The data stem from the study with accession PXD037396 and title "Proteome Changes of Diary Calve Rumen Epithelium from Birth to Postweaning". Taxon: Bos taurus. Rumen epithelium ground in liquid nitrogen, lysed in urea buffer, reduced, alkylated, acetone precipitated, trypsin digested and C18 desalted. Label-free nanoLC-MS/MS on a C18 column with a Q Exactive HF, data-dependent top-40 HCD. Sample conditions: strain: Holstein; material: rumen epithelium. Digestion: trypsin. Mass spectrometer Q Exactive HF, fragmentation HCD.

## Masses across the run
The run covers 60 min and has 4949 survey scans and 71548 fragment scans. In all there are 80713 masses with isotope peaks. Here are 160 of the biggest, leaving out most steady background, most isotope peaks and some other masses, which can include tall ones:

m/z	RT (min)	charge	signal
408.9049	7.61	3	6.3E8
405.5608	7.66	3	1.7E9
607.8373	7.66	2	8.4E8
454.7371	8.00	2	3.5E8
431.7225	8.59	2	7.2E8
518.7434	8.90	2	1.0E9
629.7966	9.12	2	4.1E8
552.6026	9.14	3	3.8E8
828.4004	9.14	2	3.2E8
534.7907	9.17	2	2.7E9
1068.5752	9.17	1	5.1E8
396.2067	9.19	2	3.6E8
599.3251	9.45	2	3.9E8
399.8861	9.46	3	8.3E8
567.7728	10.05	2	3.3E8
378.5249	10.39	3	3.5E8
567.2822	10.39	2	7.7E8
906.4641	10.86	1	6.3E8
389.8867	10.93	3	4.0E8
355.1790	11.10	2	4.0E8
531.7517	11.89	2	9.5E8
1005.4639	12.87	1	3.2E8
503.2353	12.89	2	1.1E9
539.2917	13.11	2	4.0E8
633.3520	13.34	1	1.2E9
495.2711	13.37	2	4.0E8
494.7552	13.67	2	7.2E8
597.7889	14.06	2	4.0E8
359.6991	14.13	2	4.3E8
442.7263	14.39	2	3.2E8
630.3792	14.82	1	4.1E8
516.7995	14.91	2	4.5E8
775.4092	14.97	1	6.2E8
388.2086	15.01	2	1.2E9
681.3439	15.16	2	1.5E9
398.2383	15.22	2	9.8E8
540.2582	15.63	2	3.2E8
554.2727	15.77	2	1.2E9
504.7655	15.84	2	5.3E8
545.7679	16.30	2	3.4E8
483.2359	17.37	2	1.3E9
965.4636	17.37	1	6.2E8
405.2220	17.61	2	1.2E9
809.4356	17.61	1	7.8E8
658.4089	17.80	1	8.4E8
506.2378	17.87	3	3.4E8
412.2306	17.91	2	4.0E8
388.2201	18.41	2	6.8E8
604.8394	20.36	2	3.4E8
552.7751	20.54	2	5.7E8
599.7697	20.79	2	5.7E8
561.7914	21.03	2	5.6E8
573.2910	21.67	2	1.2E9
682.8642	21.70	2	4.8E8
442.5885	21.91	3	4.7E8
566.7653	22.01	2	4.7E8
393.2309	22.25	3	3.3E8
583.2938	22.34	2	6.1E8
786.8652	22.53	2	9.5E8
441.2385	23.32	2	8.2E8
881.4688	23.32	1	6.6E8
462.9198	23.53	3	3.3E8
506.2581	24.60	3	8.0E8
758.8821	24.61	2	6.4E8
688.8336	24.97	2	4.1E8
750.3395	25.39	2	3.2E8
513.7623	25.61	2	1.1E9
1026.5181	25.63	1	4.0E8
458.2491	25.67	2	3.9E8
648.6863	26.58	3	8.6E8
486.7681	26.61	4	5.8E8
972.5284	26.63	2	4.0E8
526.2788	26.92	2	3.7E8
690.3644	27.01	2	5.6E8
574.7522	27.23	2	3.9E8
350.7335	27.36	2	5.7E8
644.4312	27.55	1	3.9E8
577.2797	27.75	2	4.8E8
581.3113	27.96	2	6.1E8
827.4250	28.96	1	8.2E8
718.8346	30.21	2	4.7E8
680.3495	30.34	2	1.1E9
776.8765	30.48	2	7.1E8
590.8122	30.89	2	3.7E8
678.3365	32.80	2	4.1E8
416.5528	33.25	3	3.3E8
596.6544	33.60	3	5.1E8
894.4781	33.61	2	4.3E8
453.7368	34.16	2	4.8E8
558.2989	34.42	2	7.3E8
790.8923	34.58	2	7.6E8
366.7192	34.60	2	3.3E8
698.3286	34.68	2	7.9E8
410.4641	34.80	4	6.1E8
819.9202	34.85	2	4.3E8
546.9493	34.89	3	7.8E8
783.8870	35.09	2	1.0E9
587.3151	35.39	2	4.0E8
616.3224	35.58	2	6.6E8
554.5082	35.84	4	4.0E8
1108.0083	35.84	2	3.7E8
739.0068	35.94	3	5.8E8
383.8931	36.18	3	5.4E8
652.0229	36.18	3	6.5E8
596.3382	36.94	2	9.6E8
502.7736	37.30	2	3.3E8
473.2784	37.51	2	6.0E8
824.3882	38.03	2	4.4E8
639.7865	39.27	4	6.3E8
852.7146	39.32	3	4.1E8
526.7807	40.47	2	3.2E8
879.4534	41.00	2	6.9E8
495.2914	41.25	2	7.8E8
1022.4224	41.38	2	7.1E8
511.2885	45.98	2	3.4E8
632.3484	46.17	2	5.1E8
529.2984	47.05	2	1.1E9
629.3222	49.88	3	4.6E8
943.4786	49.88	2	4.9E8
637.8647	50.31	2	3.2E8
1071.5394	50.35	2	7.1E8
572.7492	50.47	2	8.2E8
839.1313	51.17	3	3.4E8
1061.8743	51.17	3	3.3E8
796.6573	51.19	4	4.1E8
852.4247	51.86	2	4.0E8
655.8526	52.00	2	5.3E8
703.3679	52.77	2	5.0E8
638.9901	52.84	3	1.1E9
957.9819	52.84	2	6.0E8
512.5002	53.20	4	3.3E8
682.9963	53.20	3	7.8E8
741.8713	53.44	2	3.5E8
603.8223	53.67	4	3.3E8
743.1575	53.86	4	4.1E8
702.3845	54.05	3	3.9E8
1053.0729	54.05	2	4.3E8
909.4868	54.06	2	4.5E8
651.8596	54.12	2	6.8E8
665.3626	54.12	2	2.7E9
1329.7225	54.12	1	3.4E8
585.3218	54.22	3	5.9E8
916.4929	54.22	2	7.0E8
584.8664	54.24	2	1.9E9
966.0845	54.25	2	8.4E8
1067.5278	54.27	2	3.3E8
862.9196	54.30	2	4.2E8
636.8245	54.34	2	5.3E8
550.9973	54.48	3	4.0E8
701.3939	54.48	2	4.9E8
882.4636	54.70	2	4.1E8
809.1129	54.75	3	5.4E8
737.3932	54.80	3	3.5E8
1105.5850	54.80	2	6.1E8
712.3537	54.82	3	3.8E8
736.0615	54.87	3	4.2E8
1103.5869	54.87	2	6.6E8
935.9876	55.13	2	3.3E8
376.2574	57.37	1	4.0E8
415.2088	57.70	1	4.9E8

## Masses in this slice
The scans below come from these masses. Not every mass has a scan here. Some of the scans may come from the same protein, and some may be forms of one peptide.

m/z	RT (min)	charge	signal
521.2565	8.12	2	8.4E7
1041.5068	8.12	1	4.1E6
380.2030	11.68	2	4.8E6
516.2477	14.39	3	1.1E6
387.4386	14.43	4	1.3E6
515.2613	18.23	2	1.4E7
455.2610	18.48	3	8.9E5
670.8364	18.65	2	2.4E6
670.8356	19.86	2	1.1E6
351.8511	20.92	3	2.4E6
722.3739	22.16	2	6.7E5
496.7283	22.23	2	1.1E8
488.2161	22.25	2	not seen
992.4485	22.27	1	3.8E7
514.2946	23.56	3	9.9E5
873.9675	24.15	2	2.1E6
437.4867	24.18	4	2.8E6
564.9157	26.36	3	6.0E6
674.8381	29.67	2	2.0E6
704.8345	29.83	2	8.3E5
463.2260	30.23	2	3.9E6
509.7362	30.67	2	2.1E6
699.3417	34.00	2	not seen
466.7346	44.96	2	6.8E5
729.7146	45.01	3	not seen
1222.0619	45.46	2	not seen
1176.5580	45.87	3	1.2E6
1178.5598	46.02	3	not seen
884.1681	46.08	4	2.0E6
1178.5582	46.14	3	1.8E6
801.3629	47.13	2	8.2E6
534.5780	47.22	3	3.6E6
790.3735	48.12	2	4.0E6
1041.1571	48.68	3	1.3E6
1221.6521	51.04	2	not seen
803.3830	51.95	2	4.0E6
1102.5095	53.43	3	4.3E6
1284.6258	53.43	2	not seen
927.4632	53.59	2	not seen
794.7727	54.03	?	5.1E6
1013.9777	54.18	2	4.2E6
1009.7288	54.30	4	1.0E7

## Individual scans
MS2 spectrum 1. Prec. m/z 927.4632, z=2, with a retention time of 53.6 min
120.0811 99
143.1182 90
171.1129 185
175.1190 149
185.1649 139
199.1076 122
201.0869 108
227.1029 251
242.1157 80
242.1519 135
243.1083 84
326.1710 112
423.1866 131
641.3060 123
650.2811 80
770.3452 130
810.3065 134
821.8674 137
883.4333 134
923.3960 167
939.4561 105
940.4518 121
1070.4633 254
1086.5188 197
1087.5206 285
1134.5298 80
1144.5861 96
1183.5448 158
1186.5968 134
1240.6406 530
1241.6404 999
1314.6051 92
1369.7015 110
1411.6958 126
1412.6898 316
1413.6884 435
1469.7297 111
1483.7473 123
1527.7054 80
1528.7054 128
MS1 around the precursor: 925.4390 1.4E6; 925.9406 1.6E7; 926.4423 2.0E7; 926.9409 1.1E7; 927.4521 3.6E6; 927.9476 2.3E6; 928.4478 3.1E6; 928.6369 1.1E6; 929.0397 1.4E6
Sequence: AVAENQ(deam)PFLIEAMTYR
Confidence in the match: tentative, 45%
Close rivals: AVAEN(deam)QPFLIEAMTYR - tentative, 40%; AVAENQPFLIEAMTYR with an M+1 precursor - speculative, 10%
From: 2-oxoisovalerate dehydrogenase subunit alpha, mitochondrial (BCKDHA, P11178)
Peak assignments (first sequence): {"175.12": "y1", "641.31": "y5", "770.35": "y6", "883.43": "y7", "1240.64": "y10", "1369.70": "y11", "1483.75": "y12", "171.11": "b2", "242.15": "b3", "143.12": "a2", "120.08": "imm F"}

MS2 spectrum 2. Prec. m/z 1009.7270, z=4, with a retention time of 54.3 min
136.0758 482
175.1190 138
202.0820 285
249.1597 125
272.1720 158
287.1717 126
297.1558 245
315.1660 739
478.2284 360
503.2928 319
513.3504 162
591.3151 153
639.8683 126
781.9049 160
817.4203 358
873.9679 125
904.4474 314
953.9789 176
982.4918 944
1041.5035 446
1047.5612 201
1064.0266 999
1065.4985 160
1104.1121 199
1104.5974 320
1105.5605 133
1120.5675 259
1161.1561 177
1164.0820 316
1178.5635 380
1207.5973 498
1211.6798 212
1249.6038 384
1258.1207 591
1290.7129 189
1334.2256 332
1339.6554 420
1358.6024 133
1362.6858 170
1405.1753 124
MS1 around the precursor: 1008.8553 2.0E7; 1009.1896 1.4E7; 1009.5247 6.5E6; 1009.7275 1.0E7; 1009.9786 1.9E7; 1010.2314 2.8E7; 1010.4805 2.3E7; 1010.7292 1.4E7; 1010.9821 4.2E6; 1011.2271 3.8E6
Sequence: NSLYLSTYNGNMYTSSLYGC(cam)LASLLAHHSAQDLAGSR
Confidence in the match: firm, 99%
Close rivals: -
From: Hydroxymethylglutaryl-CoA synthase, mitochondrial (HMGCS2, Q2KIE6)
Peak assignments: {"175.12": "y1", "503.29": "y5", "817.42": "y8", "904.45": "y9", "1041.50": "y10", "1178.56": "y11", "1249.60": "y12", "1362.69": "y13", "781.90": "y15(2+)", "873.97": "y17(2+)", "953.98": "y18(2+)", "982.49": "y19(2+)", "1064.03": "y20(2+)", "1120.57": "y21(2+)", "1164.08": "y22(2+)", "1207.60": "y23(2+)", "1258.12": "y24(2+)", "1339.66": "y25(2+)", "1405.18": "y26(2+)", "202.08": "b2", "315.17": "b3", "478.23": "b4", "591.32": "b5", "1358.60": "b12", "297.16": "b3-H2O", "287.17": "a3", "136.08": "imm Y"}

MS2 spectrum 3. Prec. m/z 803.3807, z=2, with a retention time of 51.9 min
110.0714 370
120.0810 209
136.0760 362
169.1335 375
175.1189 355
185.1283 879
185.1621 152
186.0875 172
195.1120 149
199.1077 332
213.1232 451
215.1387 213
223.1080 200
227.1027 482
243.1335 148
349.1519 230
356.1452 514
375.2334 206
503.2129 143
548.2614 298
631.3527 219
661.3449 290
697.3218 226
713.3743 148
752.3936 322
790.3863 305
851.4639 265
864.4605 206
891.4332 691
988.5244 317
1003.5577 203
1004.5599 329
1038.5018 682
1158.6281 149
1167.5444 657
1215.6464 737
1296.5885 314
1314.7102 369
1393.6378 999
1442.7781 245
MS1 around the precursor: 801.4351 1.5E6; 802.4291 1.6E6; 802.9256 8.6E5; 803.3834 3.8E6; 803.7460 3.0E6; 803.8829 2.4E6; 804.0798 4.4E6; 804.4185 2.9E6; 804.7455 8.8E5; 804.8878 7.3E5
Sequence: (+26)-VSPEEFTEIMNQR
Confidence in the match: fair, 80%
Close rivals: other - speculative, 20%
From: Hydroxymethylglutaryl-CoA synthase, mitochondrial (HMGCS2, Q2KIE6), if the peptide is right
Peak assignments: {"175.12": "y1", "548.26": "y4", "661.34": "y5", "790.39": "y6", "891.43": "y7", "1038.50": "y8", "1167.54": "y9", "1296.59": "y10", "1393.64": "y11", "697.32": "y11(2+)", "213.12": "b2", "195.11": "b2-H2O", "185.13": "a2", "199.11": "internal PE-CO", "215.14": "internal EI-CO", "227.10": "internal PE", "243.13": "internal EI", "356.15": "internal PEE", "503.21": "internal PEEF", "120.08": "imm F"}

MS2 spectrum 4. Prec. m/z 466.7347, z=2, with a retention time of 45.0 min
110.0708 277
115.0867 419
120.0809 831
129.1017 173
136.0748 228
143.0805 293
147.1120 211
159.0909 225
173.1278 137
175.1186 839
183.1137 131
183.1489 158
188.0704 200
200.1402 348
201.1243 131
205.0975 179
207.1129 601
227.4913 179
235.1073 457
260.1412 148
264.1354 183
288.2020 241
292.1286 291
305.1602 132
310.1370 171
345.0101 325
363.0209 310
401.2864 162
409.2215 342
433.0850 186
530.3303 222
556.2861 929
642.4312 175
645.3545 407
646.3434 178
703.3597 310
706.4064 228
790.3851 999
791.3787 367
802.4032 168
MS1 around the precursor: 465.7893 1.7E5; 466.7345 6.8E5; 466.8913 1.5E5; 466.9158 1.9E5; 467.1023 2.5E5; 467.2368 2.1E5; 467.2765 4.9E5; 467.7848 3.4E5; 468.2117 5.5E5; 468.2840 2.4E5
Sequence: AASFFSFR
Confidence in the match: firm, 99%
Close rivals: -
From: Hydroxymethylglutaryl-CoA synthase, mitochondrial (HMGCS2, Q2KIE6)
Peak assignments: {"175.12": "y1", "409.22": "y3", "556.29": "y4", "703.36": "y5", "790.39": "y6", "143.08": "b2", "305.16": "y2-NH3", "115.09": "a2", "207.11": "internal SF-CO", "235.11": "internal SF", "120.08": "imm F"}

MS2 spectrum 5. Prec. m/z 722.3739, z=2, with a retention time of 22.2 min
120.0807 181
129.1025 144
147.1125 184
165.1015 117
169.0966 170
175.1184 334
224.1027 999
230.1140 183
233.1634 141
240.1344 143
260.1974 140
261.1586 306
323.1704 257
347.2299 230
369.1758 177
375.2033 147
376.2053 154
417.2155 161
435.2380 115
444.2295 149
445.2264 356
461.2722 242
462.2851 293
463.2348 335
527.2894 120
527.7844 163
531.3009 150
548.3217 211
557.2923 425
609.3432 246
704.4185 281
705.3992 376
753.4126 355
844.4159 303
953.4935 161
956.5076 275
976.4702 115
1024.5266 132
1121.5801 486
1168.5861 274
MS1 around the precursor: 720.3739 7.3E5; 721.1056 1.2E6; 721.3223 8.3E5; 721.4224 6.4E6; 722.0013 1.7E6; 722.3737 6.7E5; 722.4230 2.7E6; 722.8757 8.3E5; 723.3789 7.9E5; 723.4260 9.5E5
Sequence: GEKGARGPNGSVGEK with an M+1 precursor
Confidence in the match: tentative, 55%
Close rivals: PAAAAAAAARAM(ox)QTR - speculative, 15%; other - speculative, 30%
More than one sequence is compatible with the scan.
From: Collagen type XV alpha 1 chain (COL15A1, F1MUC5), if the peptide is right
Peak assignments (first sequence): {"147.11": "y1", "844.42": "y9", "753.41": "b8", "129.10": "y1-H2O"}

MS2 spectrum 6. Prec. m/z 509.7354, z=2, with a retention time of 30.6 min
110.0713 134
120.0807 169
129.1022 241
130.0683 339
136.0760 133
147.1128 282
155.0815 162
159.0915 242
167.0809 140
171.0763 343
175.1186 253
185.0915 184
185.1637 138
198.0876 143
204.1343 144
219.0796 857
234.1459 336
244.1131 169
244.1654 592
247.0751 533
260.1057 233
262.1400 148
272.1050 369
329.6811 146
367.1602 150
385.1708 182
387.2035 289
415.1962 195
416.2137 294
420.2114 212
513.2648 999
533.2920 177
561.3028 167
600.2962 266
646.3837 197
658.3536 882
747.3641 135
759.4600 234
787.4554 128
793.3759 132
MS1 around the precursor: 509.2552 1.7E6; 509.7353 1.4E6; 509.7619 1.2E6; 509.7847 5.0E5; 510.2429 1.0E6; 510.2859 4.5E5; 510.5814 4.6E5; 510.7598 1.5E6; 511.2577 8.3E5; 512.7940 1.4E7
Sequence: (+26)-MNFSPPGDK
Confidence in the match: good, 85%
Close rivals: other - speculative, 15%
From: Hydroxymethylglutaryl-CoA synthase, mitochondrial (HMGCS2, Q2KIE6)
Peak assignments: {"147.11": "y1", "262.14": "y2", "416.21": "y4", "513.26": "y5", "600.30": "y6", "747.36": "y7", "272.11": "b2", "129.10": "y1-H2O", "130.07": "a1", "244.11": "a2", "367.16": "internal PPGD", "120.08": "imm F"}

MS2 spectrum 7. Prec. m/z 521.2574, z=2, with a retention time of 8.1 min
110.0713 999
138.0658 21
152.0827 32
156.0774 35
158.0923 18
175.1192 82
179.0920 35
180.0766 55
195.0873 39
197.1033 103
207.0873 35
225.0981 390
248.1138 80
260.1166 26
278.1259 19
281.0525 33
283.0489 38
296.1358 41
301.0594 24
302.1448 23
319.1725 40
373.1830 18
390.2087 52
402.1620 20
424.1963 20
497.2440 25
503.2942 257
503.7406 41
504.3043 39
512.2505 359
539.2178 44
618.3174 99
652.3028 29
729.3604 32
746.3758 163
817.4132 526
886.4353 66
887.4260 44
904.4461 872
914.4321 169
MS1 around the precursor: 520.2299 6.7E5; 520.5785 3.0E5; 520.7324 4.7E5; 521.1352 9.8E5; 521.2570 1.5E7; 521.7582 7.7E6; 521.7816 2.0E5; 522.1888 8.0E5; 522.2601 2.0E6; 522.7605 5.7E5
Against scan 2, this peptide measures about 2994.38 Da lighter. Recurring here: scan 2's y1, y5, y8 and y9.
Sequence: HSAQDLAGSR
Confidence in the match: firm, 99%
Close rivals: -
From: Hydroxymethylglutaryl-CoA synthase, mitochondrial (HMGCS2, Q2KIE6)
Peak assignments: {"175.12": "y1", "319.17": "y3", "390.21": "y4", "503.29": "y5", "618.32": "y6", "746.38": "y7", "817.41": "y8", "904.45": "y9", "225.10": "b2", "296.14": "b3", "424.20": "b4", "539.22": "b5", "652.30": "b6", "158.09": "y1-NH3", "302.14": "y3-NH3", "373.18": "y4-NH3", "729.36": "y7-NH3", "886.44": "y9-H2O", "887.43": "y9-NH3", "207.09": "b2-H2O", "278.13": "b3-H2O", "197.10": "a2", "512.25": "p-H2O(2+)", "402.16": "internal SAQD", "110.07": "imm H"}

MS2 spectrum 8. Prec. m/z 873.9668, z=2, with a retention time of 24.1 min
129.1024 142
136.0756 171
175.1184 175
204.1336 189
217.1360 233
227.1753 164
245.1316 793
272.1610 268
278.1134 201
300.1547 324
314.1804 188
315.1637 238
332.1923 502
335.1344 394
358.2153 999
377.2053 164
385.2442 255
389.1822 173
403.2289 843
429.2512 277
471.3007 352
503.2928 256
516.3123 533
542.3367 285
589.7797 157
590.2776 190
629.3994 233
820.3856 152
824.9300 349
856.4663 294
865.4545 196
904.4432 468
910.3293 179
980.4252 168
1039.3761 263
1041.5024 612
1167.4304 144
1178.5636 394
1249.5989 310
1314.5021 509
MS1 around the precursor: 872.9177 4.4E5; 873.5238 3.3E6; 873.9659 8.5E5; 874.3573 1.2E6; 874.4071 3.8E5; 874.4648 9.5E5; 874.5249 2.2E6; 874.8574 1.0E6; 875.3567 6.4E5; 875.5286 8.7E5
Against scan 7, this peptide measures about 705.42 Da heavier. The peaks in common include that scan's y1, y5 and y9.
Sequence: LASLLAHHSAQDLAGSR
Confidence in the match: firm, 99%
Close rivals: -
From: Hydroxymethylglutaryl-CoA synthase, mitochondrial (HMGCS2, Q2KIE6)
Peak assignments: {"175.12": "y1", "503.29": "y5", "904.44": "y9", "1041.50": "y10", "1178.56": "y11", "589.78": "y11(2+)", "1249.60": "y12", "272.16": "b3", "385.24": "b4", "865.45": "p-NH3(2+)", "300.15": "internal DLA", "590.28": "y11(2+) isotope"}

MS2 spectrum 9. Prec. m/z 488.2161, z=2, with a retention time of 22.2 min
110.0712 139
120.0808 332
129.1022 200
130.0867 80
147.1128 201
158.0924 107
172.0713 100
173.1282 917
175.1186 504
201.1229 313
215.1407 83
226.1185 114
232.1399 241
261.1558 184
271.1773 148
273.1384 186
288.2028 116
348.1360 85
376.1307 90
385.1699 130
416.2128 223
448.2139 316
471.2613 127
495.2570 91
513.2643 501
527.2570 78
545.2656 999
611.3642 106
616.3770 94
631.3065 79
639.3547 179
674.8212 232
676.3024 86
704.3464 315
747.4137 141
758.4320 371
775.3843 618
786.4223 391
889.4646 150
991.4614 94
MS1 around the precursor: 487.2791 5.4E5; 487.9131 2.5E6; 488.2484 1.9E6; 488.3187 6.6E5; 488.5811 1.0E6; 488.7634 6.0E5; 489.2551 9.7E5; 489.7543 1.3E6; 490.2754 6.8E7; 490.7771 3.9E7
Relative to scan 6, this peptide measures about 43.04 Da lighter. Shared peaks include scan 6's y1, y4 and y5.
Sequence: MN(-nh3)FSPPGDK
Confidence in the match: fair, 70%
Close rivals: other - speculative, 30%
From: Hydroxymethylglutaryl-CoA synthase, mitochondrial (HMGCS2, Q2KIE6), if the peptide is right
Peak assignments: {"147.11": "y1", "416.21": "y4", "513.26": "y5", "376.13": "b3", "129.10": "y1-H2O", "130.09": "y1-NH3", "495.26": "y5-H2O", "348.14": "a3", "120.08": "imm F"}

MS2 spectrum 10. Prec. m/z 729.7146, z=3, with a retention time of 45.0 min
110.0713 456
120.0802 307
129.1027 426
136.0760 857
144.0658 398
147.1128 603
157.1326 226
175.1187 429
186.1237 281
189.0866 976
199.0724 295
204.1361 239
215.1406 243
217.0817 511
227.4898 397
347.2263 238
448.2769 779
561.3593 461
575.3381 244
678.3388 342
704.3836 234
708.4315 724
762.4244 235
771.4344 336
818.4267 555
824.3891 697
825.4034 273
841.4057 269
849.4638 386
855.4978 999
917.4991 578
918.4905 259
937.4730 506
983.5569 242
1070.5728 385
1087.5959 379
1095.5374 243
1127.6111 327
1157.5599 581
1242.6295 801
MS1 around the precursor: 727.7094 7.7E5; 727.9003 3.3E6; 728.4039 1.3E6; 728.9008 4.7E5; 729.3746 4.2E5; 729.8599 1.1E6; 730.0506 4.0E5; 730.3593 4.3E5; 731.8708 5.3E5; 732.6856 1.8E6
Sequence: VGSHITGGDIYGIVNEN(deam)SLIK
Confidence in the match: fair, 80%
Close rivals: other - speculative, 20%
From: V-type proton ATPase catalytic subunit A (ATP6V1A, P31404), if the peptide is right
Peak assignments: {"147.11": "y1", "575.34": "y5", "704.38": "y6", "818.43": "y7", "917.50": "y8", "1087.60": "y10", "824.39": "b9", "937.47": "b10", "1157.56": "b12", "1070.57": "y10-NH3", "129.10": "a2", "110.07": "imm H", "136.08": "imm Y"}

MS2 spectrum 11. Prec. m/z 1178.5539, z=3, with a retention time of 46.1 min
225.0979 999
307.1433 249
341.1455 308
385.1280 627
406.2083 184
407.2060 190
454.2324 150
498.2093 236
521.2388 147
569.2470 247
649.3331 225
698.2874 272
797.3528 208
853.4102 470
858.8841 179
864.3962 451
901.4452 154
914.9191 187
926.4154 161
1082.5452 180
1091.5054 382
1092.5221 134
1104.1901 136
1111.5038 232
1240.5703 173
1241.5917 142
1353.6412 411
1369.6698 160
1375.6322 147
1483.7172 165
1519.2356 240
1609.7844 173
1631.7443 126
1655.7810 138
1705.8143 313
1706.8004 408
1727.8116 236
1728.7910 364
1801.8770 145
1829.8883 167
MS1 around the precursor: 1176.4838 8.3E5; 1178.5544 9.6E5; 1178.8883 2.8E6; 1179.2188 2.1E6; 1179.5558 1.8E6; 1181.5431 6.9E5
Sequence: SHC(cam)IAEVEKDAIPENLPPLTADFAEDKDVC(cam)K with a sodium ion in place of a proton (+21.982 Da) (unlocalised)
Confidence in the match: good, 90%
Close rivals: -
From: Albumin (ALB, P02769)
Peak assignments: {"307.14": "y2", "406.21": "y3", "521.24": "y4", "649.33": "y5", "1111.50": "y9", "1727.81": "y15", "864.40": "y15(2+)", "225.10": "b2", "385.13": "b3", "498.21": "b4", "569.25": "b5", "698.29": "b6", "797.35": "b7", "926.42": "b8", "1240.57": "b11", "1353.64": "b12", "341.15": "internal PEN"}

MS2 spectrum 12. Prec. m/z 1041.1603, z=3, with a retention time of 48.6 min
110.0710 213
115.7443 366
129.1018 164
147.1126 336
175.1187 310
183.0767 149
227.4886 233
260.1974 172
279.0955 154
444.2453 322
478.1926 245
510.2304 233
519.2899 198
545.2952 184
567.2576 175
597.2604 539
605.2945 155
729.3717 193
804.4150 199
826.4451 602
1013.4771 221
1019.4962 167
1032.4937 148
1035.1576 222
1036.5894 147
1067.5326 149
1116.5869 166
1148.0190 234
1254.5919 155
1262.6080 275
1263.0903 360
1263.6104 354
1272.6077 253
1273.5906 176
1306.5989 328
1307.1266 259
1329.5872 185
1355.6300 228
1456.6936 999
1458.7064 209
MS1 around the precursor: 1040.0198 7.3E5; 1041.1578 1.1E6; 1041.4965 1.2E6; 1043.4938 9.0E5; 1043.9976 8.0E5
Sequence: VLDNYLTSPLPDEVDETSAEDEGISQR(cit)K
Confidence in the match: speculative, 25%
Close rivals: VLDNYLTSPLPDEVDETSAEDEGISQ(deam)RK - speculative, 10%; other - fair, 65%
These differ only in where the modification sits.
From: Chloride intracellular channel protein 1 (CLIC1, Q5E9B7), if the peptide is right
Peak assignments (first sequence): {"147.11": "y1", "519.29": "y4", "605.29": "b5", "1116.59": "b10", "129.10": "y1-H2O", "1035.16": "p-H2O(3+)"}

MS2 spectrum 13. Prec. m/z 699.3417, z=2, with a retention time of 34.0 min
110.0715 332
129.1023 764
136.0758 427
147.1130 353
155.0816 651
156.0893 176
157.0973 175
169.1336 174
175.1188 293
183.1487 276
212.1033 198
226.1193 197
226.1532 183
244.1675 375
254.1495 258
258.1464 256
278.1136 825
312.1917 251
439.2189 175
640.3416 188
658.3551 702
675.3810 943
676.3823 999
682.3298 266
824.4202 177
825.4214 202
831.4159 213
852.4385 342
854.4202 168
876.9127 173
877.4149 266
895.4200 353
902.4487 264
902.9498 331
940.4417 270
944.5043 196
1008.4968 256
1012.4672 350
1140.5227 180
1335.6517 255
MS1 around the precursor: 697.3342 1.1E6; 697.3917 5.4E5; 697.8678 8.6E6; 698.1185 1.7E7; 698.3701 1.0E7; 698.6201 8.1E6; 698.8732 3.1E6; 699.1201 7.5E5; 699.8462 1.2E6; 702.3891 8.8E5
Sequence: GVTGAC(cam)GLMVNYR
Confidence in the match: good, 90%
Close rivals: -
From: Malonyl-CoA decarboxylase, mitochondrial (MLYCD, A5PJC5)
Peak assignments: {"175.12": "y1", "682.33": "y5", "852.44": "y7", "1012.47": "y8", "1140.52": "y10", "157.10": "b2", "258.15": "b3", "129.10": "a2", "136.08": "imm Y"}

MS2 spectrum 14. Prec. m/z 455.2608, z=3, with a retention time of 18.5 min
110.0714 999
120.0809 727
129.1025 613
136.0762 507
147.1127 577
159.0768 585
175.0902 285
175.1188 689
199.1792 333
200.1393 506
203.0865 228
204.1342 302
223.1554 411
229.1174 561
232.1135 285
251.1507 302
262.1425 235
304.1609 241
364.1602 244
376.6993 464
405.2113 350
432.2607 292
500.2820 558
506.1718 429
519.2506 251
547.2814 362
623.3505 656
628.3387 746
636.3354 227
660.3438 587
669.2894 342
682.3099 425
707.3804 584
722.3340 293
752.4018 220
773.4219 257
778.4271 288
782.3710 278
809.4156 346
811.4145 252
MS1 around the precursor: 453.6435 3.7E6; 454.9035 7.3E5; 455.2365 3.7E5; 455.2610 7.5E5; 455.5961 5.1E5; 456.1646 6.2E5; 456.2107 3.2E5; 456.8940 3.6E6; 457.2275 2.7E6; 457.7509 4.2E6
Sequence: TRLEQLPEHIK
Confidence in the match: good, 90%
Close rivals: -
From: Small ribosomal subunit protein uS10m (MRPS10, P82670)
Peak assignments: {"147.11": "y1", "623.35": "y5", "500.28": "b4", "628.34": "b5", "129.10": "y1-H2O", "364.16": "internal PEH", "110.07": "imm H"}

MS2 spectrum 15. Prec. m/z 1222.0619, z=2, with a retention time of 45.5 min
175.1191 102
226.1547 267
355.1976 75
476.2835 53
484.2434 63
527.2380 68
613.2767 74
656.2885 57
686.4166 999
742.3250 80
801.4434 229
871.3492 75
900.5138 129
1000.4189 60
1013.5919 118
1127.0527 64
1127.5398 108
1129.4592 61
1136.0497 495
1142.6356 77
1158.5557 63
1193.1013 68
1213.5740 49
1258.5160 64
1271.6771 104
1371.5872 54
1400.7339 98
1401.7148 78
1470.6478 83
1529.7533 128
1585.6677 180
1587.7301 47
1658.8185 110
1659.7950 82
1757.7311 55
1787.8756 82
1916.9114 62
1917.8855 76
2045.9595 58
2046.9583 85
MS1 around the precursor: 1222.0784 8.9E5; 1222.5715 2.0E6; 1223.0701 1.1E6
Sequence: GDPKEEEEEEEELVDPLTTVR
Confidence in the match: firm, 99%
Close rivals: -
From: Cytochrome b-c1 complex subunit 6, mitochondrial (UQCRH, P00126)
Peak assignments: {"175.12": "y1", "476.28": "y4", "686.42": "y6", "801.44": "y7", "900.51": "y8", "1013.59": "y9", "1142.64": "y10", "1271.68": "y11", "1400.73": "y12", "1529.75": "y13", "1658.82": "y14", "1787.88": "y15", "1916.91": "y16", "2045.96": "y17", "1136.05": "y19(2+)", "527.24": "b5", "656.29": "b6", "1757.73": "b15", "1127.05": "y19-H2O(2+)", "1127.54": "y19-NH3(2+)", "1213.57": "p-NH3(2+)", "226.15": "internal PK", "355.20": "internal PKE", "484.24": "internal PKEE", "742.33": "internal PKEEEE", "2046.96": "y17 isotope"}

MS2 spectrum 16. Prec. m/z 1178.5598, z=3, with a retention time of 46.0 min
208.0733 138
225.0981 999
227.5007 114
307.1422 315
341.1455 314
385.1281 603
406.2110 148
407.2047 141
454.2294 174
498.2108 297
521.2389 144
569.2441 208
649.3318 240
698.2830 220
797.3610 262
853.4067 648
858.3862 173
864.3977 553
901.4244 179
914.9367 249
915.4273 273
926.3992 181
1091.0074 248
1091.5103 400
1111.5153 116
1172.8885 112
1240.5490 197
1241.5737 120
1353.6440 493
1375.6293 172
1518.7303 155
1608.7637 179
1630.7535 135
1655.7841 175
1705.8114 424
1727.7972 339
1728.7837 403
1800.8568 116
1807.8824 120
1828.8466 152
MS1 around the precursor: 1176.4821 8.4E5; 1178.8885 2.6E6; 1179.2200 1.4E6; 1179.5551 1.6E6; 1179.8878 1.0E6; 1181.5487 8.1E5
The same neutral mass and time as scan 11, whose b12, y2, y3, y4, y5, y9, y15 and y15(2+) recur. So it is probably the same peptide, though this scan can't settle it alone.
Sequence: none found

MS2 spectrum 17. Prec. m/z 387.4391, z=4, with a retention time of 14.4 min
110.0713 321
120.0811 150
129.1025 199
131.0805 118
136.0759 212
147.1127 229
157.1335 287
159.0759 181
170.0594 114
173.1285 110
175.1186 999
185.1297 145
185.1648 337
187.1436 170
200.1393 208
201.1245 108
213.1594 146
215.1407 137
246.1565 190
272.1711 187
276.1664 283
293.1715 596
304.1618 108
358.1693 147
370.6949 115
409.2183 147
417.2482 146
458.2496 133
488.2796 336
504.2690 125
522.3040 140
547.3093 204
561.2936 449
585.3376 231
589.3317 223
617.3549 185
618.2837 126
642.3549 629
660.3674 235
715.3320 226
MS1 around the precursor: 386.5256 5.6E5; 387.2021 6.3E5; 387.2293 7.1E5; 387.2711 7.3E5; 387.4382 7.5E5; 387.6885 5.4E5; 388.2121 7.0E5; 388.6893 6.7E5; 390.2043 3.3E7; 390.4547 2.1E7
Sequence: ALQTHGSHPC(cam)WPR
Confidence in the match: firm, 99%
Close rivals: -
From: apyrase (ENTPD2, G3MZH7)
Peak assignments: {"175.12": "y1", "272.17": "y2", "458.25": "y3", "618.28": "y4", "715.33": "y5", "358.17": "y5(2+)", "185.13": "b2", "157.13": "a2", "110.07": "imm H"}

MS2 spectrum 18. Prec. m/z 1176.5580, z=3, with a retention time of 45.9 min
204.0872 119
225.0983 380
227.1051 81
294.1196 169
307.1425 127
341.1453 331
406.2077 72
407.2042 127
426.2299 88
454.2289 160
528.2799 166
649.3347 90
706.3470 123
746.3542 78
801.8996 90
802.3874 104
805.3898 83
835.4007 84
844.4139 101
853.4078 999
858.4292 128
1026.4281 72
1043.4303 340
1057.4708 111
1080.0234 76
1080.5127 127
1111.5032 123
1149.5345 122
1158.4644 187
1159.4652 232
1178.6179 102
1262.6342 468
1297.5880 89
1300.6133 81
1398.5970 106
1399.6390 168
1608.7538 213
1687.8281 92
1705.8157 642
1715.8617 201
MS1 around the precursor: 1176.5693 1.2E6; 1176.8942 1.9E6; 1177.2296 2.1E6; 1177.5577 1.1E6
Sequence: SHC(cam)IAEVEKDAIP(ox)ENLPPLTADFAEDKDVC(cam)K
Confidence in the match: speculative, 35%
Close rivals: other - fair, 65%
From: Albumin (ALB, P02769), if the peptide is right
Peak assignments: {"307.14": "y2", "406.21": "y3", "649.33": "y5", "1111.50": "y9", "1297.59": "y11", "1398.60": "y12", "1608.75": "y14", "1705.82": "y15", "853.41": "y15(2+)", "225.10": "b2", "746.35": "y6-H2O", "1687.83": "y15-H2O", "844.41": "y15-H2O(2+)", "454.23": "internal ENLP"}

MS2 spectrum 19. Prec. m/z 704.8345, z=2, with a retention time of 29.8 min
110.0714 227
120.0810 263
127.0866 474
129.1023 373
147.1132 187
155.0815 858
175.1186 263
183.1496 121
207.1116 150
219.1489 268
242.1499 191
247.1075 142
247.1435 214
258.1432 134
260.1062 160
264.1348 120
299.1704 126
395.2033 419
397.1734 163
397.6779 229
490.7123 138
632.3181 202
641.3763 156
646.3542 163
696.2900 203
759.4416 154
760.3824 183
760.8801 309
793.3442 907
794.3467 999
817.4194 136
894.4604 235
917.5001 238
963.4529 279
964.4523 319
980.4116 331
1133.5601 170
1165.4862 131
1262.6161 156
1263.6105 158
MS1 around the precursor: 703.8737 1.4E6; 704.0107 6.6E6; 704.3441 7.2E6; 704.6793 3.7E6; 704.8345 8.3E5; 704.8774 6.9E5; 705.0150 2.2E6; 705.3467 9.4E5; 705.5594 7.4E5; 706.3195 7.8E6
Sequence: QYDQEIENLEK
Confidence in the match: tentative, 55%
Close rivals: other - tentative, 45%
From: non-specific serine/threonine protein kinase (SLK, G3X696), if the peptide is right
Peak assignments: {"147.11": "y1", "632.32": "y5", "129.10": "y1-H2O", "258.14": "y2-H2O", "264.13": "a2"}

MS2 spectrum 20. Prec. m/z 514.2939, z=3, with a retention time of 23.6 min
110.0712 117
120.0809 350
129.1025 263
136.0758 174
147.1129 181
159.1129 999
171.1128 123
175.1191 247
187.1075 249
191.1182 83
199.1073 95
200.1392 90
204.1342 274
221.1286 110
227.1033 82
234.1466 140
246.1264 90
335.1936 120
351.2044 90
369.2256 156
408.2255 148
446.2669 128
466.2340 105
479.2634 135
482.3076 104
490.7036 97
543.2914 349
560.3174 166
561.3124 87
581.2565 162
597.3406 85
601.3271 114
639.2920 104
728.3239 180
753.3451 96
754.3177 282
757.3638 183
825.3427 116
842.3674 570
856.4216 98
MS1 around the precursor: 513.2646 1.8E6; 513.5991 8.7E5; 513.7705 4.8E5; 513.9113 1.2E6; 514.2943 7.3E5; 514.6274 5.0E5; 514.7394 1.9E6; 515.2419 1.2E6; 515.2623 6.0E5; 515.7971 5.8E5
Sequence: VSQEIEVRPGIVSK
Confidence in the match: tentative, 60%
Close rivals: other - tentative, 40%
From: a variant or close relative of Eukaryotic translation initiation factor 2 subunit 3 (EIF2S3, Q2KHU8), if the peptide is right
Peak assignments: {"147.11": "y1", "234.15": "y2", "187.11": "b2", "129.10": "y1-H2O", "159.11": "a2"}
Probably co-isolated: KVFANPEDC(cam)AGFGK (3+), giving y2 204.13, y3 351.20, y4 408.23, y5 479.26, b5 560.32, y6 639.29, y7 754.32

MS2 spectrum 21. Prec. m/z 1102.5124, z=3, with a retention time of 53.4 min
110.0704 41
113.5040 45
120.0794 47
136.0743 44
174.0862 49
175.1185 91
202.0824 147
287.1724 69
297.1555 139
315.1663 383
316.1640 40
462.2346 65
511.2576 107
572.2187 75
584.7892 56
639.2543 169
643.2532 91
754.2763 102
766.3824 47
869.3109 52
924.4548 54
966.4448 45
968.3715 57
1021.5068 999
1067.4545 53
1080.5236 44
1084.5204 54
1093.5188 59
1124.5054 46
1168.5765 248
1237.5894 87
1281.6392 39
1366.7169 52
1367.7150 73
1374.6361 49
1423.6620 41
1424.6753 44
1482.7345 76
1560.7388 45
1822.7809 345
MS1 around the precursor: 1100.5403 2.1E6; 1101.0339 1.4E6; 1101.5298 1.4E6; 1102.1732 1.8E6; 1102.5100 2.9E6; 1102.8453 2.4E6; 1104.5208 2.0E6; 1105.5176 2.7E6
Sequence: EQYYHKMN(deam)FSPPGDKNSLFPGTWYLER
Confidence in the match: tentative, 45%
Close rivals: EQ(deam)YYHKMNFSPPGDKNSLFPGTWYLER - speculative, 25%; EQYYHKMNFSPPGDKNSLFPGTWYLER with an M+1 precursor - speculative, 15%; other - speculative, 15%
A deamidated peptide is hard to tell from a heavier isotope of the unmodified one.
From: Hydroxymethylglutaryl-CoA synthase, mitochondrial (HMGCS2, Q2KIE6)
Peak assignments (first sequence): {"175.12": "y1", "766.38": "y5", "924.45": "y7", "1021.51": "y8", "511.26": "y8(2+)", "1168.58": "y9", "584.79": "y9(2+)", "1482.73": "y12", "174.09": "internal NS-CO", "202.08": "internal NS", "297.16": "internal NSL-H2O", "315.17": "internal NSL", "462.23": "internal NSLF", "110.07": "imm H", "120.08": "imm F", "136.07": "imm Y"}

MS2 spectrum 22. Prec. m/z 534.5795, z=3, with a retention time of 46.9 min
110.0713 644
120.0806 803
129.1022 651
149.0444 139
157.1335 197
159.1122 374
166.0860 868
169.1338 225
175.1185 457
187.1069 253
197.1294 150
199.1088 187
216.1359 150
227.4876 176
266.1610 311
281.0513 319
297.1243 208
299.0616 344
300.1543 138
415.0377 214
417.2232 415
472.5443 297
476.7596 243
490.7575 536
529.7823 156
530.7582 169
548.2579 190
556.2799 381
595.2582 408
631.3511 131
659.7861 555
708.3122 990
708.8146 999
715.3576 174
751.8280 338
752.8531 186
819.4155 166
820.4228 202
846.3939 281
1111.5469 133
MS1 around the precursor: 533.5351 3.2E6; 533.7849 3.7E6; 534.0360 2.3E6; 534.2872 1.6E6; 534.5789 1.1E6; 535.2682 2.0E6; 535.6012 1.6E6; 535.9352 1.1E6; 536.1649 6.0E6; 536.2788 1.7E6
Sequence: VSPEEFTEIMNQR with a sodium ion in place of a proton (+21.982 Da) (unlocalised)
Confidence in the match: good, 90%
Close rivals: -
From: Hydroxymethylglutaryl-CoA synthase, mitochondrial (HMGCS2, Q2KIE6)
Peak assignments: {"175.12": "y1", "417.22": "y3", "548.26": "y4", "659.79": "y10(2+)", "708.31": "y11(2+)", "472.54": "y11(3+)", "751.83": "y12(2+)", "187.11": "b2", "159.11": "a2", "120.08": "imm F", "708.81": "y11(2+) isotope"}

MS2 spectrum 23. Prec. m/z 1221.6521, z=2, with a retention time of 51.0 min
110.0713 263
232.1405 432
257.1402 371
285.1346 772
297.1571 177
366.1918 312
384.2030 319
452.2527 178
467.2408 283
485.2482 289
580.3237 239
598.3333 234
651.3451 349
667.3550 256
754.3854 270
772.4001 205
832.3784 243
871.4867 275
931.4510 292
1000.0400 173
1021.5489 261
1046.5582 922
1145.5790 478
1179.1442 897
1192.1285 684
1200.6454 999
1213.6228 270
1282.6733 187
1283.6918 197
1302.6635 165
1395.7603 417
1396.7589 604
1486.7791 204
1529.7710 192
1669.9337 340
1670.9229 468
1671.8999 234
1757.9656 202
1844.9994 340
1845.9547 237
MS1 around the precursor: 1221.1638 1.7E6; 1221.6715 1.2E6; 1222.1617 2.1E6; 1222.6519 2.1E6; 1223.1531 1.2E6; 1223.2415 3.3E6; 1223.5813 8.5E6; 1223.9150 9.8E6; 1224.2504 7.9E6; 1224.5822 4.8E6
Sequence: HFVTISSPLATQIPQ(deam)AVGAAYAAK
Confidence in the match: speculative, 20%
Close rivals: HFVTISSPLATQIPQAVGAAYAAK with an M+1 precursor - speculative, 20%; other - tentative, 60%
From: 2-oxoisovalerate dehydrogenase subunit alpha, mitochondrial (BCKDHA, P11178), if the peptide is right
Peak assignments (first sequence): {"452.25": "y4", "651.35": "y7", "1670.92": "y17", "1757.97": "y18", "1845.00": "y19", "285.13": "b2", "384.20": "b3", "485.25": "b4", "598.33": "b5", "772.40": "b7", "1282.67": "b12", "1395.76": "b13", "1021.55": "y21-NH3(2+)", "366.19": "b3-H2O", "467.24": "b4-H2O", "580.32": "b5-H2O", "667.36": "b6-H2O", "754.39": "b7-H2O", "257.14": "a2", "110.07": "imm H", "1396.76": "b13 isotope"}

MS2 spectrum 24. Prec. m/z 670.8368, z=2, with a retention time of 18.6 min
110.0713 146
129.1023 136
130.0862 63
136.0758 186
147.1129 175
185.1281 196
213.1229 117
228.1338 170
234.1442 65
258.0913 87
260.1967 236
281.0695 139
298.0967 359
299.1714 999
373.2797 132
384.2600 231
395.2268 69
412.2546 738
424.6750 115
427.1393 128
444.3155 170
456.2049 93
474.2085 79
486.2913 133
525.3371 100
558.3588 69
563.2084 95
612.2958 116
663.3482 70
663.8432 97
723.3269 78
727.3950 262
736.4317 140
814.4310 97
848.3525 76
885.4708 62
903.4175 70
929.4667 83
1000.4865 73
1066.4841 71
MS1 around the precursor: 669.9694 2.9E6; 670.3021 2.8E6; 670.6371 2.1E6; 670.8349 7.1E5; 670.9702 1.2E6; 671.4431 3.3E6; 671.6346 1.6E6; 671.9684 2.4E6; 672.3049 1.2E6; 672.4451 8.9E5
Sequence: (+26)-VSQDASPGSPLEK
Confidence in the match: good, 85%
Close rivals: other - speculative, 15%
From: Hydroxymethylglutaryl-CoA synthase, mitochondrial (HMGCS2, Q2KIE6)
Peak assignments: {"147.11": "y1", "486.29": "y4", "727.40": "y7", "814.43": "y8", "885.47": "y9", "1000.49": "y10", "213.12": "b2", "456.20": "b4", "129.10": "y1-H2O", "130.09": "y1-NH3", "185.13": "a2"}

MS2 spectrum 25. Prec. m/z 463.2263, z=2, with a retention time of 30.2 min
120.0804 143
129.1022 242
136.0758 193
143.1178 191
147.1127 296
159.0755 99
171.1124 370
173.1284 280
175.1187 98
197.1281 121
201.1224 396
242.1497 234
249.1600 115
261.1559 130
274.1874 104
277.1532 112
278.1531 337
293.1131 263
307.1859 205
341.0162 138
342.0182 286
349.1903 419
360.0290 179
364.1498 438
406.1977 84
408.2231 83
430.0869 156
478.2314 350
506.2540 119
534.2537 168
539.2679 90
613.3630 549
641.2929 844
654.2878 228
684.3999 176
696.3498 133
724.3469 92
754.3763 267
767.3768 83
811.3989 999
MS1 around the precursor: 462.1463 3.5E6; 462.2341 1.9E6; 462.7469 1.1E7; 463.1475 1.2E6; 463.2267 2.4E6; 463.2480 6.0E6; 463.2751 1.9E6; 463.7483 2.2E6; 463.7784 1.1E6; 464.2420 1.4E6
Sequence: ASLN(deam)MFNK
Confidence in the match: good, 90%
Close rivals: -
From: Hydroxymethylglutaryl-CoA synthase, mitochondrial (HMGCS2, Q2KIE6)
Peak assignments: {"147.11": "y1", "261.16": "y2", "408.22": "y3", "539.27": "y4", "654.29": "y5", "767.38": "y6", "159.08": "b2", "129.10": "y1-H2O", "120.08": "imm F"}

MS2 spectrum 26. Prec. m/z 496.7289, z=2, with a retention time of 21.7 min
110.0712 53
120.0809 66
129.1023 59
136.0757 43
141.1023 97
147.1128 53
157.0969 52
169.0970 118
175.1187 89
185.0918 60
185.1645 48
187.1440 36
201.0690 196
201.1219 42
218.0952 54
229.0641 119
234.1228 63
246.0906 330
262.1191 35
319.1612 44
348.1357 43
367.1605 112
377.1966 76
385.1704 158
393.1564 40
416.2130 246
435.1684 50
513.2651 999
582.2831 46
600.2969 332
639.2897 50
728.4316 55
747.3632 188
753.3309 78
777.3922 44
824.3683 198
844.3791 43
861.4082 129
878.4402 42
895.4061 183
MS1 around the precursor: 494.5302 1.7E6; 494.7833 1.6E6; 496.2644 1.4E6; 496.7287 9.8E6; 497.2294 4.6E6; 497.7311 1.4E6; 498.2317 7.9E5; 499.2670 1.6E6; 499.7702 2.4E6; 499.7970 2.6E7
Relative to scan 6, this peptide measures about 26.01 Da lighter. The peaks in common include scan 6's y1, y4, y5, y6 and y7. Shifted by that mass: scan 6's b2 to 246.09.
Sequence: MNFSPPGDK
Confidence in the match: firm, 99%
Close rivals: -
From: Hydroxymethylglutaryl-CoA synthase, mitochondrial (HMGCS2, Q2KIE6)
Peak assignments: {"147.11": "y1", "319.16": "y3", "416.21": "y4", "513.27": "y5", "600.30": "y6", "747.36": "y7", "861.41": "y8", "246.09": "b2", "393.16": "b3", "129.10": "y1-H2O", "582.28": "y6-H2O", "844.38": "y8-NH3", "229.06": "b2-NH3", "218.10": "a2", "157.10": "internal SP-CO", "185.09": "internal SP", "234.12": "internal NF-CO", "262.12": "internal NF", "367.16": "internal PPGD", "120.08": "imm F"}

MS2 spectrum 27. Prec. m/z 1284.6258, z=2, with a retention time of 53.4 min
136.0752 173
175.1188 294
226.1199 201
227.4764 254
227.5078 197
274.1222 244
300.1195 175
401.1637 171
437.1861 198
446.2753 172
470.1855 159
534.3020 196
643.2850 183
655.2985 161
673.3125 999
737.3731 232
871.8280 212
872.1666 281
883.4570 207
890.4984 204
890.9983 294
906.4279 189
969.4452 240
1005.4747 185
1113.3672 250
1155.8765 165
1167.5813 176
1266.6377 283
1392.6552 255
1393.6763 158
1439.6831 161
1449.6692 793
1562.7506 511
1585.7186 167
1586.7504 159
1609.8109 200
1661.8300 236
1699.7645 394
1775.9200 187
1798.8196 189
Sequence: NTSEFDVLVIGGGATGSGC(cam)ALDAVTR with an M+1 precursor
Confidence in the match: tentative, 60%
Close rivals: other - tentative, 40%
From: Glycerol-3-phosphate dehydrogenase, mitochondrial (GPD2, A6QLU1), if the peptide is right
Peak assignments: {"175.12": "y1", "446.28": "y4", "1392.66": "y15", "1449.67": "y16", "1562.75": "y17", "1661.83": "y18", "906.43": "b8", "1005.47": "b9", "1167.58": "y24-H2O(2+)"}

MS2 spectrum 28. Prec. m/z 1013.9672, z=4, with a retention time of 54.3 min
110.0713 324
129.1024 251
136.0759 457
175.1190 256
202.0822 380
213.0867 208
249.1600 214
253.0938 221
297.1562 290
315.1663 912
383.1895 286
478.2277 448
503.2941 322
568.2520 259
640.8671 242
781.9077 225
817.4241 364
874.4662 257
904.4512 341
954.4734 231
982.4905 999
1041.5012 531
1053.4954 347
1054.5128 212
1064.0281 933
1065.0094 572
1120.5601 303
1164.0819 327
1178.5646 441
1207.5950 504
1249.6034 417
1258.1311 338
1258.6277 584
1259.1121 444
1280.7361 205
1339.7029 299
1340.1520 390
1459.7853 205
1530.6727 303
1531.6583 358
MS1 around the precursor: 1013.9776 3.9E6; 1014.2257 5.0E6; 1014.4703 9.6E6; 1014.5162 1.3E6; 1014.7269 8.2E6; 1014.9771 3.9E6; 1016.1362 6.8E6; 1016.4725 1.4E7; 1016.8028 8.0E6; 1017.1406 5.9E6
Relative to scan 2, this peptide measures about 16.96 Da heavier. The peaks in common include scan 2's y12, y15(2+), y19(2+), y20(2+), y21(2+), y22(2+), y23(2+) and y24(2+).
Sequence: NSLYLSTYN(deam)GNM(ox)YTSSLYGC(cam)LASLLAHHSAQDLAGSR
Confidence in the match: fair, 70%
Close rivals: NSLYLSTYNGN(deam)M(ox)YTSSLYGC(cam)LASLLAHHSAQDLAGSR - speculative, 15%; NSLYLSTYNGNM(ox)YTSSLYGC(cam)LASLLAHHSAQDLAGSR with an M+1 precursor - speculative, 5%
A deamidated peptide is hard to tell from a heavier isotope of the unmodified one.
From: Hydroxymethylglutaryl-CoA synthase, mitochondrial (HMGCS2, Q2KIE6)
Peak assignments (first sequence): {"175.12": "y1", "503.29": "y5", "817.42": "y8", "904.45": "y9", "1041.50": "y10", "1178.56": "y11", "1249.60": "y12", "781.91": "y15(2+)", "982.49": "y19(2+)", "1064.03": "y20(2+)", "1120.56": "y21(2+)", "1164.08": "y22(2+)", "1207.60": "y23(2+)", "1258.13": "y24(2+)", "202.08": "b2", "315.17": "b3", "478.23": "b4", "297.16": "b3-H2O", "110.07": "imm H", "136.08": "imm Y", "1258.63": "y24(2+) isotope"}

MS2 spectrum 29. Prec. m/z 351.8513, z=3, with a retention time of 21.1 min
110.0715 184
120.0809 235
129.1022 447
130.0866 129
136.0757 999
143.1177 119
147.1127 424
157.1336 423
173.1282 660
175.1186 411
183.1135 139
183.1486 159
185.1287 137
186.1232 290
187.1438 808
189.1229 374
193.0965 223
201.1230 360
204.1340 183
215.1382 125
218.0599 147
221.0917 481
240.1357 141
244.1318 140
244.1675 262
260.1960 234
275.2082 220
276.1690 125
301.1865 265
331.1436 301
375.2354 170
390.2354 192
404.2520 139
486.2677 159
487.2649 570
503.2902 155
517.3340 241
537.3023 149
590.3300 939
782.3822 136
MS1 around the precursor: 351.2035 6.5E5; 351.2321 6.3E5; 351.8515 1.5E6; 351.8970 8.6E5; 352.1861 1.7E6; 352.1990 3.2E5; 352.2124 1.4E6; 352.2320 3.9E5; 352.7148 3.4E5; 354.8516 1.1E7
Sequence: ASLNMFN(deam)KK
Confidence in the match: good, 90%
Close rivals: -
From: Hydroxymethylglutaryl-CoA synthase, mitochondrial (HMGCS2, Q2KIE6)
Peak assignments: {"147.11": "y1", "275.21": "y2", "390.24": "y3", "537.30": "y4", "782.38": "y6", "129.10": "y1-H2O", "130.09": "y1-NH3", "244.17": "a3", "120.08": "imm F"}

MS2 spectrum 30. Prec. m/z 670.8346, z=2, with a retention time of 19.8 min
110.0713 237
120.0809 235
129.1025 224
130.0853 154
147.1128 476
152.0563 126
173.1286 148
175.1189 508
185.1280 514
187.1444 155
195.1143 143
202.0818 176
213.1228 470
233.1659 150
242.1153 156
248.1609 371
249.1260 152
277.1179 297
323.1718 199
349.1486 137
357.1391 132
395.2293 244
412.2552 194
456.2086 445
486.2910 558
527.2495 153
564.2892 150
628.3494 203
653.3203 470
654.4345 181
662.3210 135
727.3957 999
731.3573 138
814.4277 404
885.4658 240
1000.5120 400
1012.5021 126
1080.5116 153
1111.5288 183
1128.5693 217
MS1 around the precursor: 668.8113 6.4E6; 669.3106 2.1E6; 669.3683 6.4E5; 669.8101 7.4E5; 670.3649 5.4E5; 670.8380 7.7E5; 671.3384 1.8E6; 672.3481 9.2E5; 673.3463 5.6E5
The same precursor as scan 24. Recurring here: that scan's b2, b4, y1, y4, y7, y8 and y9.
Sequence: (+26)-VSQDASPGSPLEK
Confidence in the match: good, 85%
Close rivals: other - speculative, 15%
From: Hydroxymethylglutaryl-CoA synthase, mitochondrial (HMGCS2, Q2KIE6)
Peak assignments: {"147.11": "y1", "486.29": "y4", "727.40": "y7", "814.43": "y8", "885.47": "y9", "213.12": "b2", "456.21": "b4", "527.25": "b5", "129.10": "y1-H2O", "130.09": "y1-NH3", "1111.53": "y11-NH3", "195.11": "b2-H2O", "323.17": "b3-H2O", "185.13": "a2", "662.32": "p-NH3(2+)", "242.12": "internal SPG"}

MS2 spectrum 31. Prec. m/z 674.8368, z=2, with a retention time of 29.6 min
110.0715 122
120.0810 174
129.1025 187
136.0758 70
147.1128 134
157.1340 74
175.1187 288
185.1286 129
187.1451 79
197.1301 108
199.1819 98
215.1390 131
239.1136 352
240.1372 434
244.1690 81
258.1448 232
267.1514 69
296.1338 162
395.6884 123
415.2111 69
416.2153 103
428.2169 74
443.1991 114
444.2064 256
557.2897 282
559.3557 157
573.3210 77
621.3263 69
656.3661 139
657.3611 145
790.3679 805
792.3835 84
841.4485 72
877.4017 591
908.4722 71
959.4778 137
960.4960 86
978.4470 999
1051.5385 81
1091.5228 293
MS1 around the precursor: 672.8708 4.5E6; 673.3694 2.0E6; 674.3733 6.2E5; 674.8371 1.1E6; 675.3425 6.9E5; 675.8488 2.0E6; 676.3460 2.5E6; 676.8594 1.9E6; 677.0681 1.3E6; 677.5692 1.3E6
Sequence: GSIITSPC(cam)VVC(cam)R
Confidence in the match: firm, 99%
Close rivals: -
From: DnaJ homolog subfamily A member 3, mitochondrial (DNAJA3, A0AAA9U0R9)
Peak assignments: {"175.12": "y1", "790.37": "y6", "395.69": "y6(2+)", "877.40": "y7", "978.45": "y8", "1091.52": "y9", "258.14": "b3", "656.37": "b7", "240.14": "b3-H2O", "187.15": "internal IT-CO", "197.13": "internal IT-H2O", "215.14": "internal IT"}

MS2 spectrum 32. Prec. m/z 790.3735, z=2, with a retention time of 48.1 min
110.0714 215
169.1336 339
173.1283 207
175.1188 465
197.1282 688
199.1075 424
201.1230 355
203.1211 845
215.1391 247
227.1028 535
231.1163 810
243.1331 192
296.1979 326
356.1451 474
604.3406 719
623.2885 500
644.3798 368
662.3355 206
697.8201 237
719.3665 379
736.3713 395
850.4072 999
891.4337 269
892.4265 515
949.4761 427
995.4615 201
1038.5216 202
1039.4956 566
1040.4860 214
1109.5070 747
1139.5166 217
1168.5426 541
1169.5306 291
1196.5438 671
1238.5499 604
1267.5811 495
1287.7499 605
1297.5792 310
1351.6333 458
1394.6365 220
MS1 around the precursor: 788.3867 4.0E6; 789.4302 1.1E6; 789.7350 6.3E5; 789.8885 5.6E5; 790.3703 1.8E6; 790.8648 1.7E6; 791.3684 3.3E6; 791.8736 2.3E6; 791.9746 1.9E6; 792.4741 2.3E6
Sequence: VSPEEFTEIMNQR
Confidence in the match: good, 90%
Close rivals: -
From: Hydroxymethylglutaryl-CoA synthase, mitochondrial (HMGCS2, Q2KIE6)
Peak assignments: {"175.12": "y1", "891.43": "y7", "1038.52": "y8"}

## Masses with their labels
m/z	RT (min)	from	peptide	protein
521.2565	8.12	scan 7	HSAQDLAGSR	HMGCS2
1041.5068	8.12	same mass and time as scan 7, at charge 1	HSAQDLAGSR	HMGCS2
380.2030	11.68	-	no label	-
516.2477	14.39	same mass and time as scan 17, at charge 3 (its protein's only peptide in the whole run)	ALQTHGSHPC(cam)WPR	ENTPD2 (rests on one peptide)
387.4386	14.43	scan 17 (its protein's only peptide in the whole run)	ALQTHGSHPC(cam)WPR	ENTPD2 (rests on one peptide)
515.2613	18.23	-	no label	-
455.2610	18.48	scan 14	TRLEQLPEHIK	MRPS10
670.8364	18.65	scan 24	(+26)-VSQDASPGSPLEK	HMGCS2
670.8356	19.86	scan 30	(+26)-VSQDASPGSPLEK	HMGCS2
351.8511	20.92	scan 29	ASLNMFN(deam)KK	HMGCS2
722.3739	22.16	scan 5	GEKGARGPNGSVGEK with an M+1 precursor (uncertain)	COL15A1, if the peptide is right
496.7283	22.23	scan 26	MNFSPPGDK	HMGCS2
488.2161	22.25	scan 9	MN(-nh3)FSPPGDK (uncertain)	HMGCS2, if the peptide is right
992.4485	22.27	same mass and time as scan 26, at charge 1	MNFSPPGDK	HMGCS2
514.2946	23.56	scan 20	VSQEIEVRPGIVSK (uncertain)	a variant or close relative of EIF2S3, if the peptide is right
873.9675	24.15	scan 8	LASLLAHHSAQDLAGSR	HMGCS2
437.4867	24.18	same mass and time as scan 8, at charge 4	LASLLAHHSAQDLAGSR	HMGCS2
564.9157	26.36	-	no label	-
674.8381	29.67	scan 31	GSIITSPC(cam)VVC(cam)R	DNAJA3
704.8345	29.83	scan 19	QYDQEIENLEK (uncertain)	SLK, if the peptide is right
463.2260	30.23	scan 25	ASLN(deam)MFNK	HMGCS2
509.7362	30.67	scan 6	(+26)-MNFSPPGDK	HMGCS2
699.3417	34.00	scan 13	GVTGAC(cam)GLMVNYR	MLYCD
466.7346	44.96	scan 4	AASFFSFR	HMGCS2
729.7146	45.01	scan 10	VGSHITGGDIYGIVNEN(deam)SLIK (uncertain)	ATP6V1A, if the peptide is right
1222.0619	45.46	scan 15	GDPKEEEEEEEELVDPLTTVR	UQCRH
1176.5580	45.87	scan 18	SHC(cam)IAEVEKDAIP(ox)ENLPPLTADFAEDKDVC(cam)K (only a guess)	ALB, if the peptide is right
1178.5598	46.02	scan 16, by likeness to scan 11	SHC(cam)IAEVEKDAIPENLPPLTADFAEDKDVC(cam)K, carrying a sodium ion in place of a proton (+21.982 Da) at an undetermined site	ALB
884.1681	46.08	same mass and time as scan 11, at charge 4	SHC(cam)IAEVEKDAIPENLPPLTADFAEDKDVC(cam)K, carrying a sodium ion in place of a proton (+21.982 Da) at an undetermined site	ALB
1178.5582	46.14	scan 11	SHC(cam)IAEVEKDAIPENLPPLTADFAEDKDVC(cam)K, carrying a sodium ion in place of a proton (+21.982 Da) at an undetermined site	ALB
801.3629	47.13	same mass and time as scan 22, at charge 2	VSPEEFTEIMNQR, carrying a sodium ion in place of a proton (+21.982 Da) at an undetermined site	HMGCS2
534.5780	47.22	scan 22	VSPEEFTEIMNQR with a sodium ion in place of a proton (+21.982 Da); the site is not settled	HMGCS2
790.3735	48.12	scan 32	VSPEEFTEIMNQR	HMGCS2
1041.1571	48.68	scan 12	VLDNYLTSPLPDEVDETSAEDEGISQR(cit)K (only a guess)	CLIC1, if the peptide is right
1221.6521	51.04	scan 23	HFVTISSPLATQIPQ(deam)AVGAAYAAK (only a guess)	BCKDHA, if the peptide is right
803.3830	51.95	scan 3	(+26)-VSPEEFTEIMNQR (uncertain)	HMGCS2, if the peptide is right
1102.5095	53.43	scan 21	EQYYHKMN(deam)FSPPGDKNSLFPGTWYLER (uncertain)	HMGCS2
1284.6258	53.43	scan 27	NTSEFDVLVIGGGATGSGC(cam)ALDAVTR with an M+1 precursor (uncertain)	GPD2, if the peptide is right
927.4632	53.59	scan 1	AVAENQ(deam)PFLIEAMTYR (modification uncertain)	BCKDHA
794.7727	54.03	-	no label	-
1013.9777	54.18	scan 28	NSLYLSTYN(deam)GNM(ox)YTSSLYGC(cam)LASLLAHHSAQDLAGSR (uncertain)	HMGCS2
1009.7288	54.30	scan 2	NSLYLSTYNGNMYTSSLYGC(cam)LASLLAHHSAQDLAGSR	HMGCS2

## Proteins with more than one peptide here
- Scans 2, 4, 6, 7, 8, 21, 22, 24, 25, 26, 28, 29, 30 and 32: 10 peptides of Hydroxymethylglutaryl-CoA synthase, mitochondrial (HMGCS2, Q2KIE6). These scans cover residues 359-367, 370-406, 417-437 and 455-494 of its 508 residues. Scans 3 and 9 may belong here too.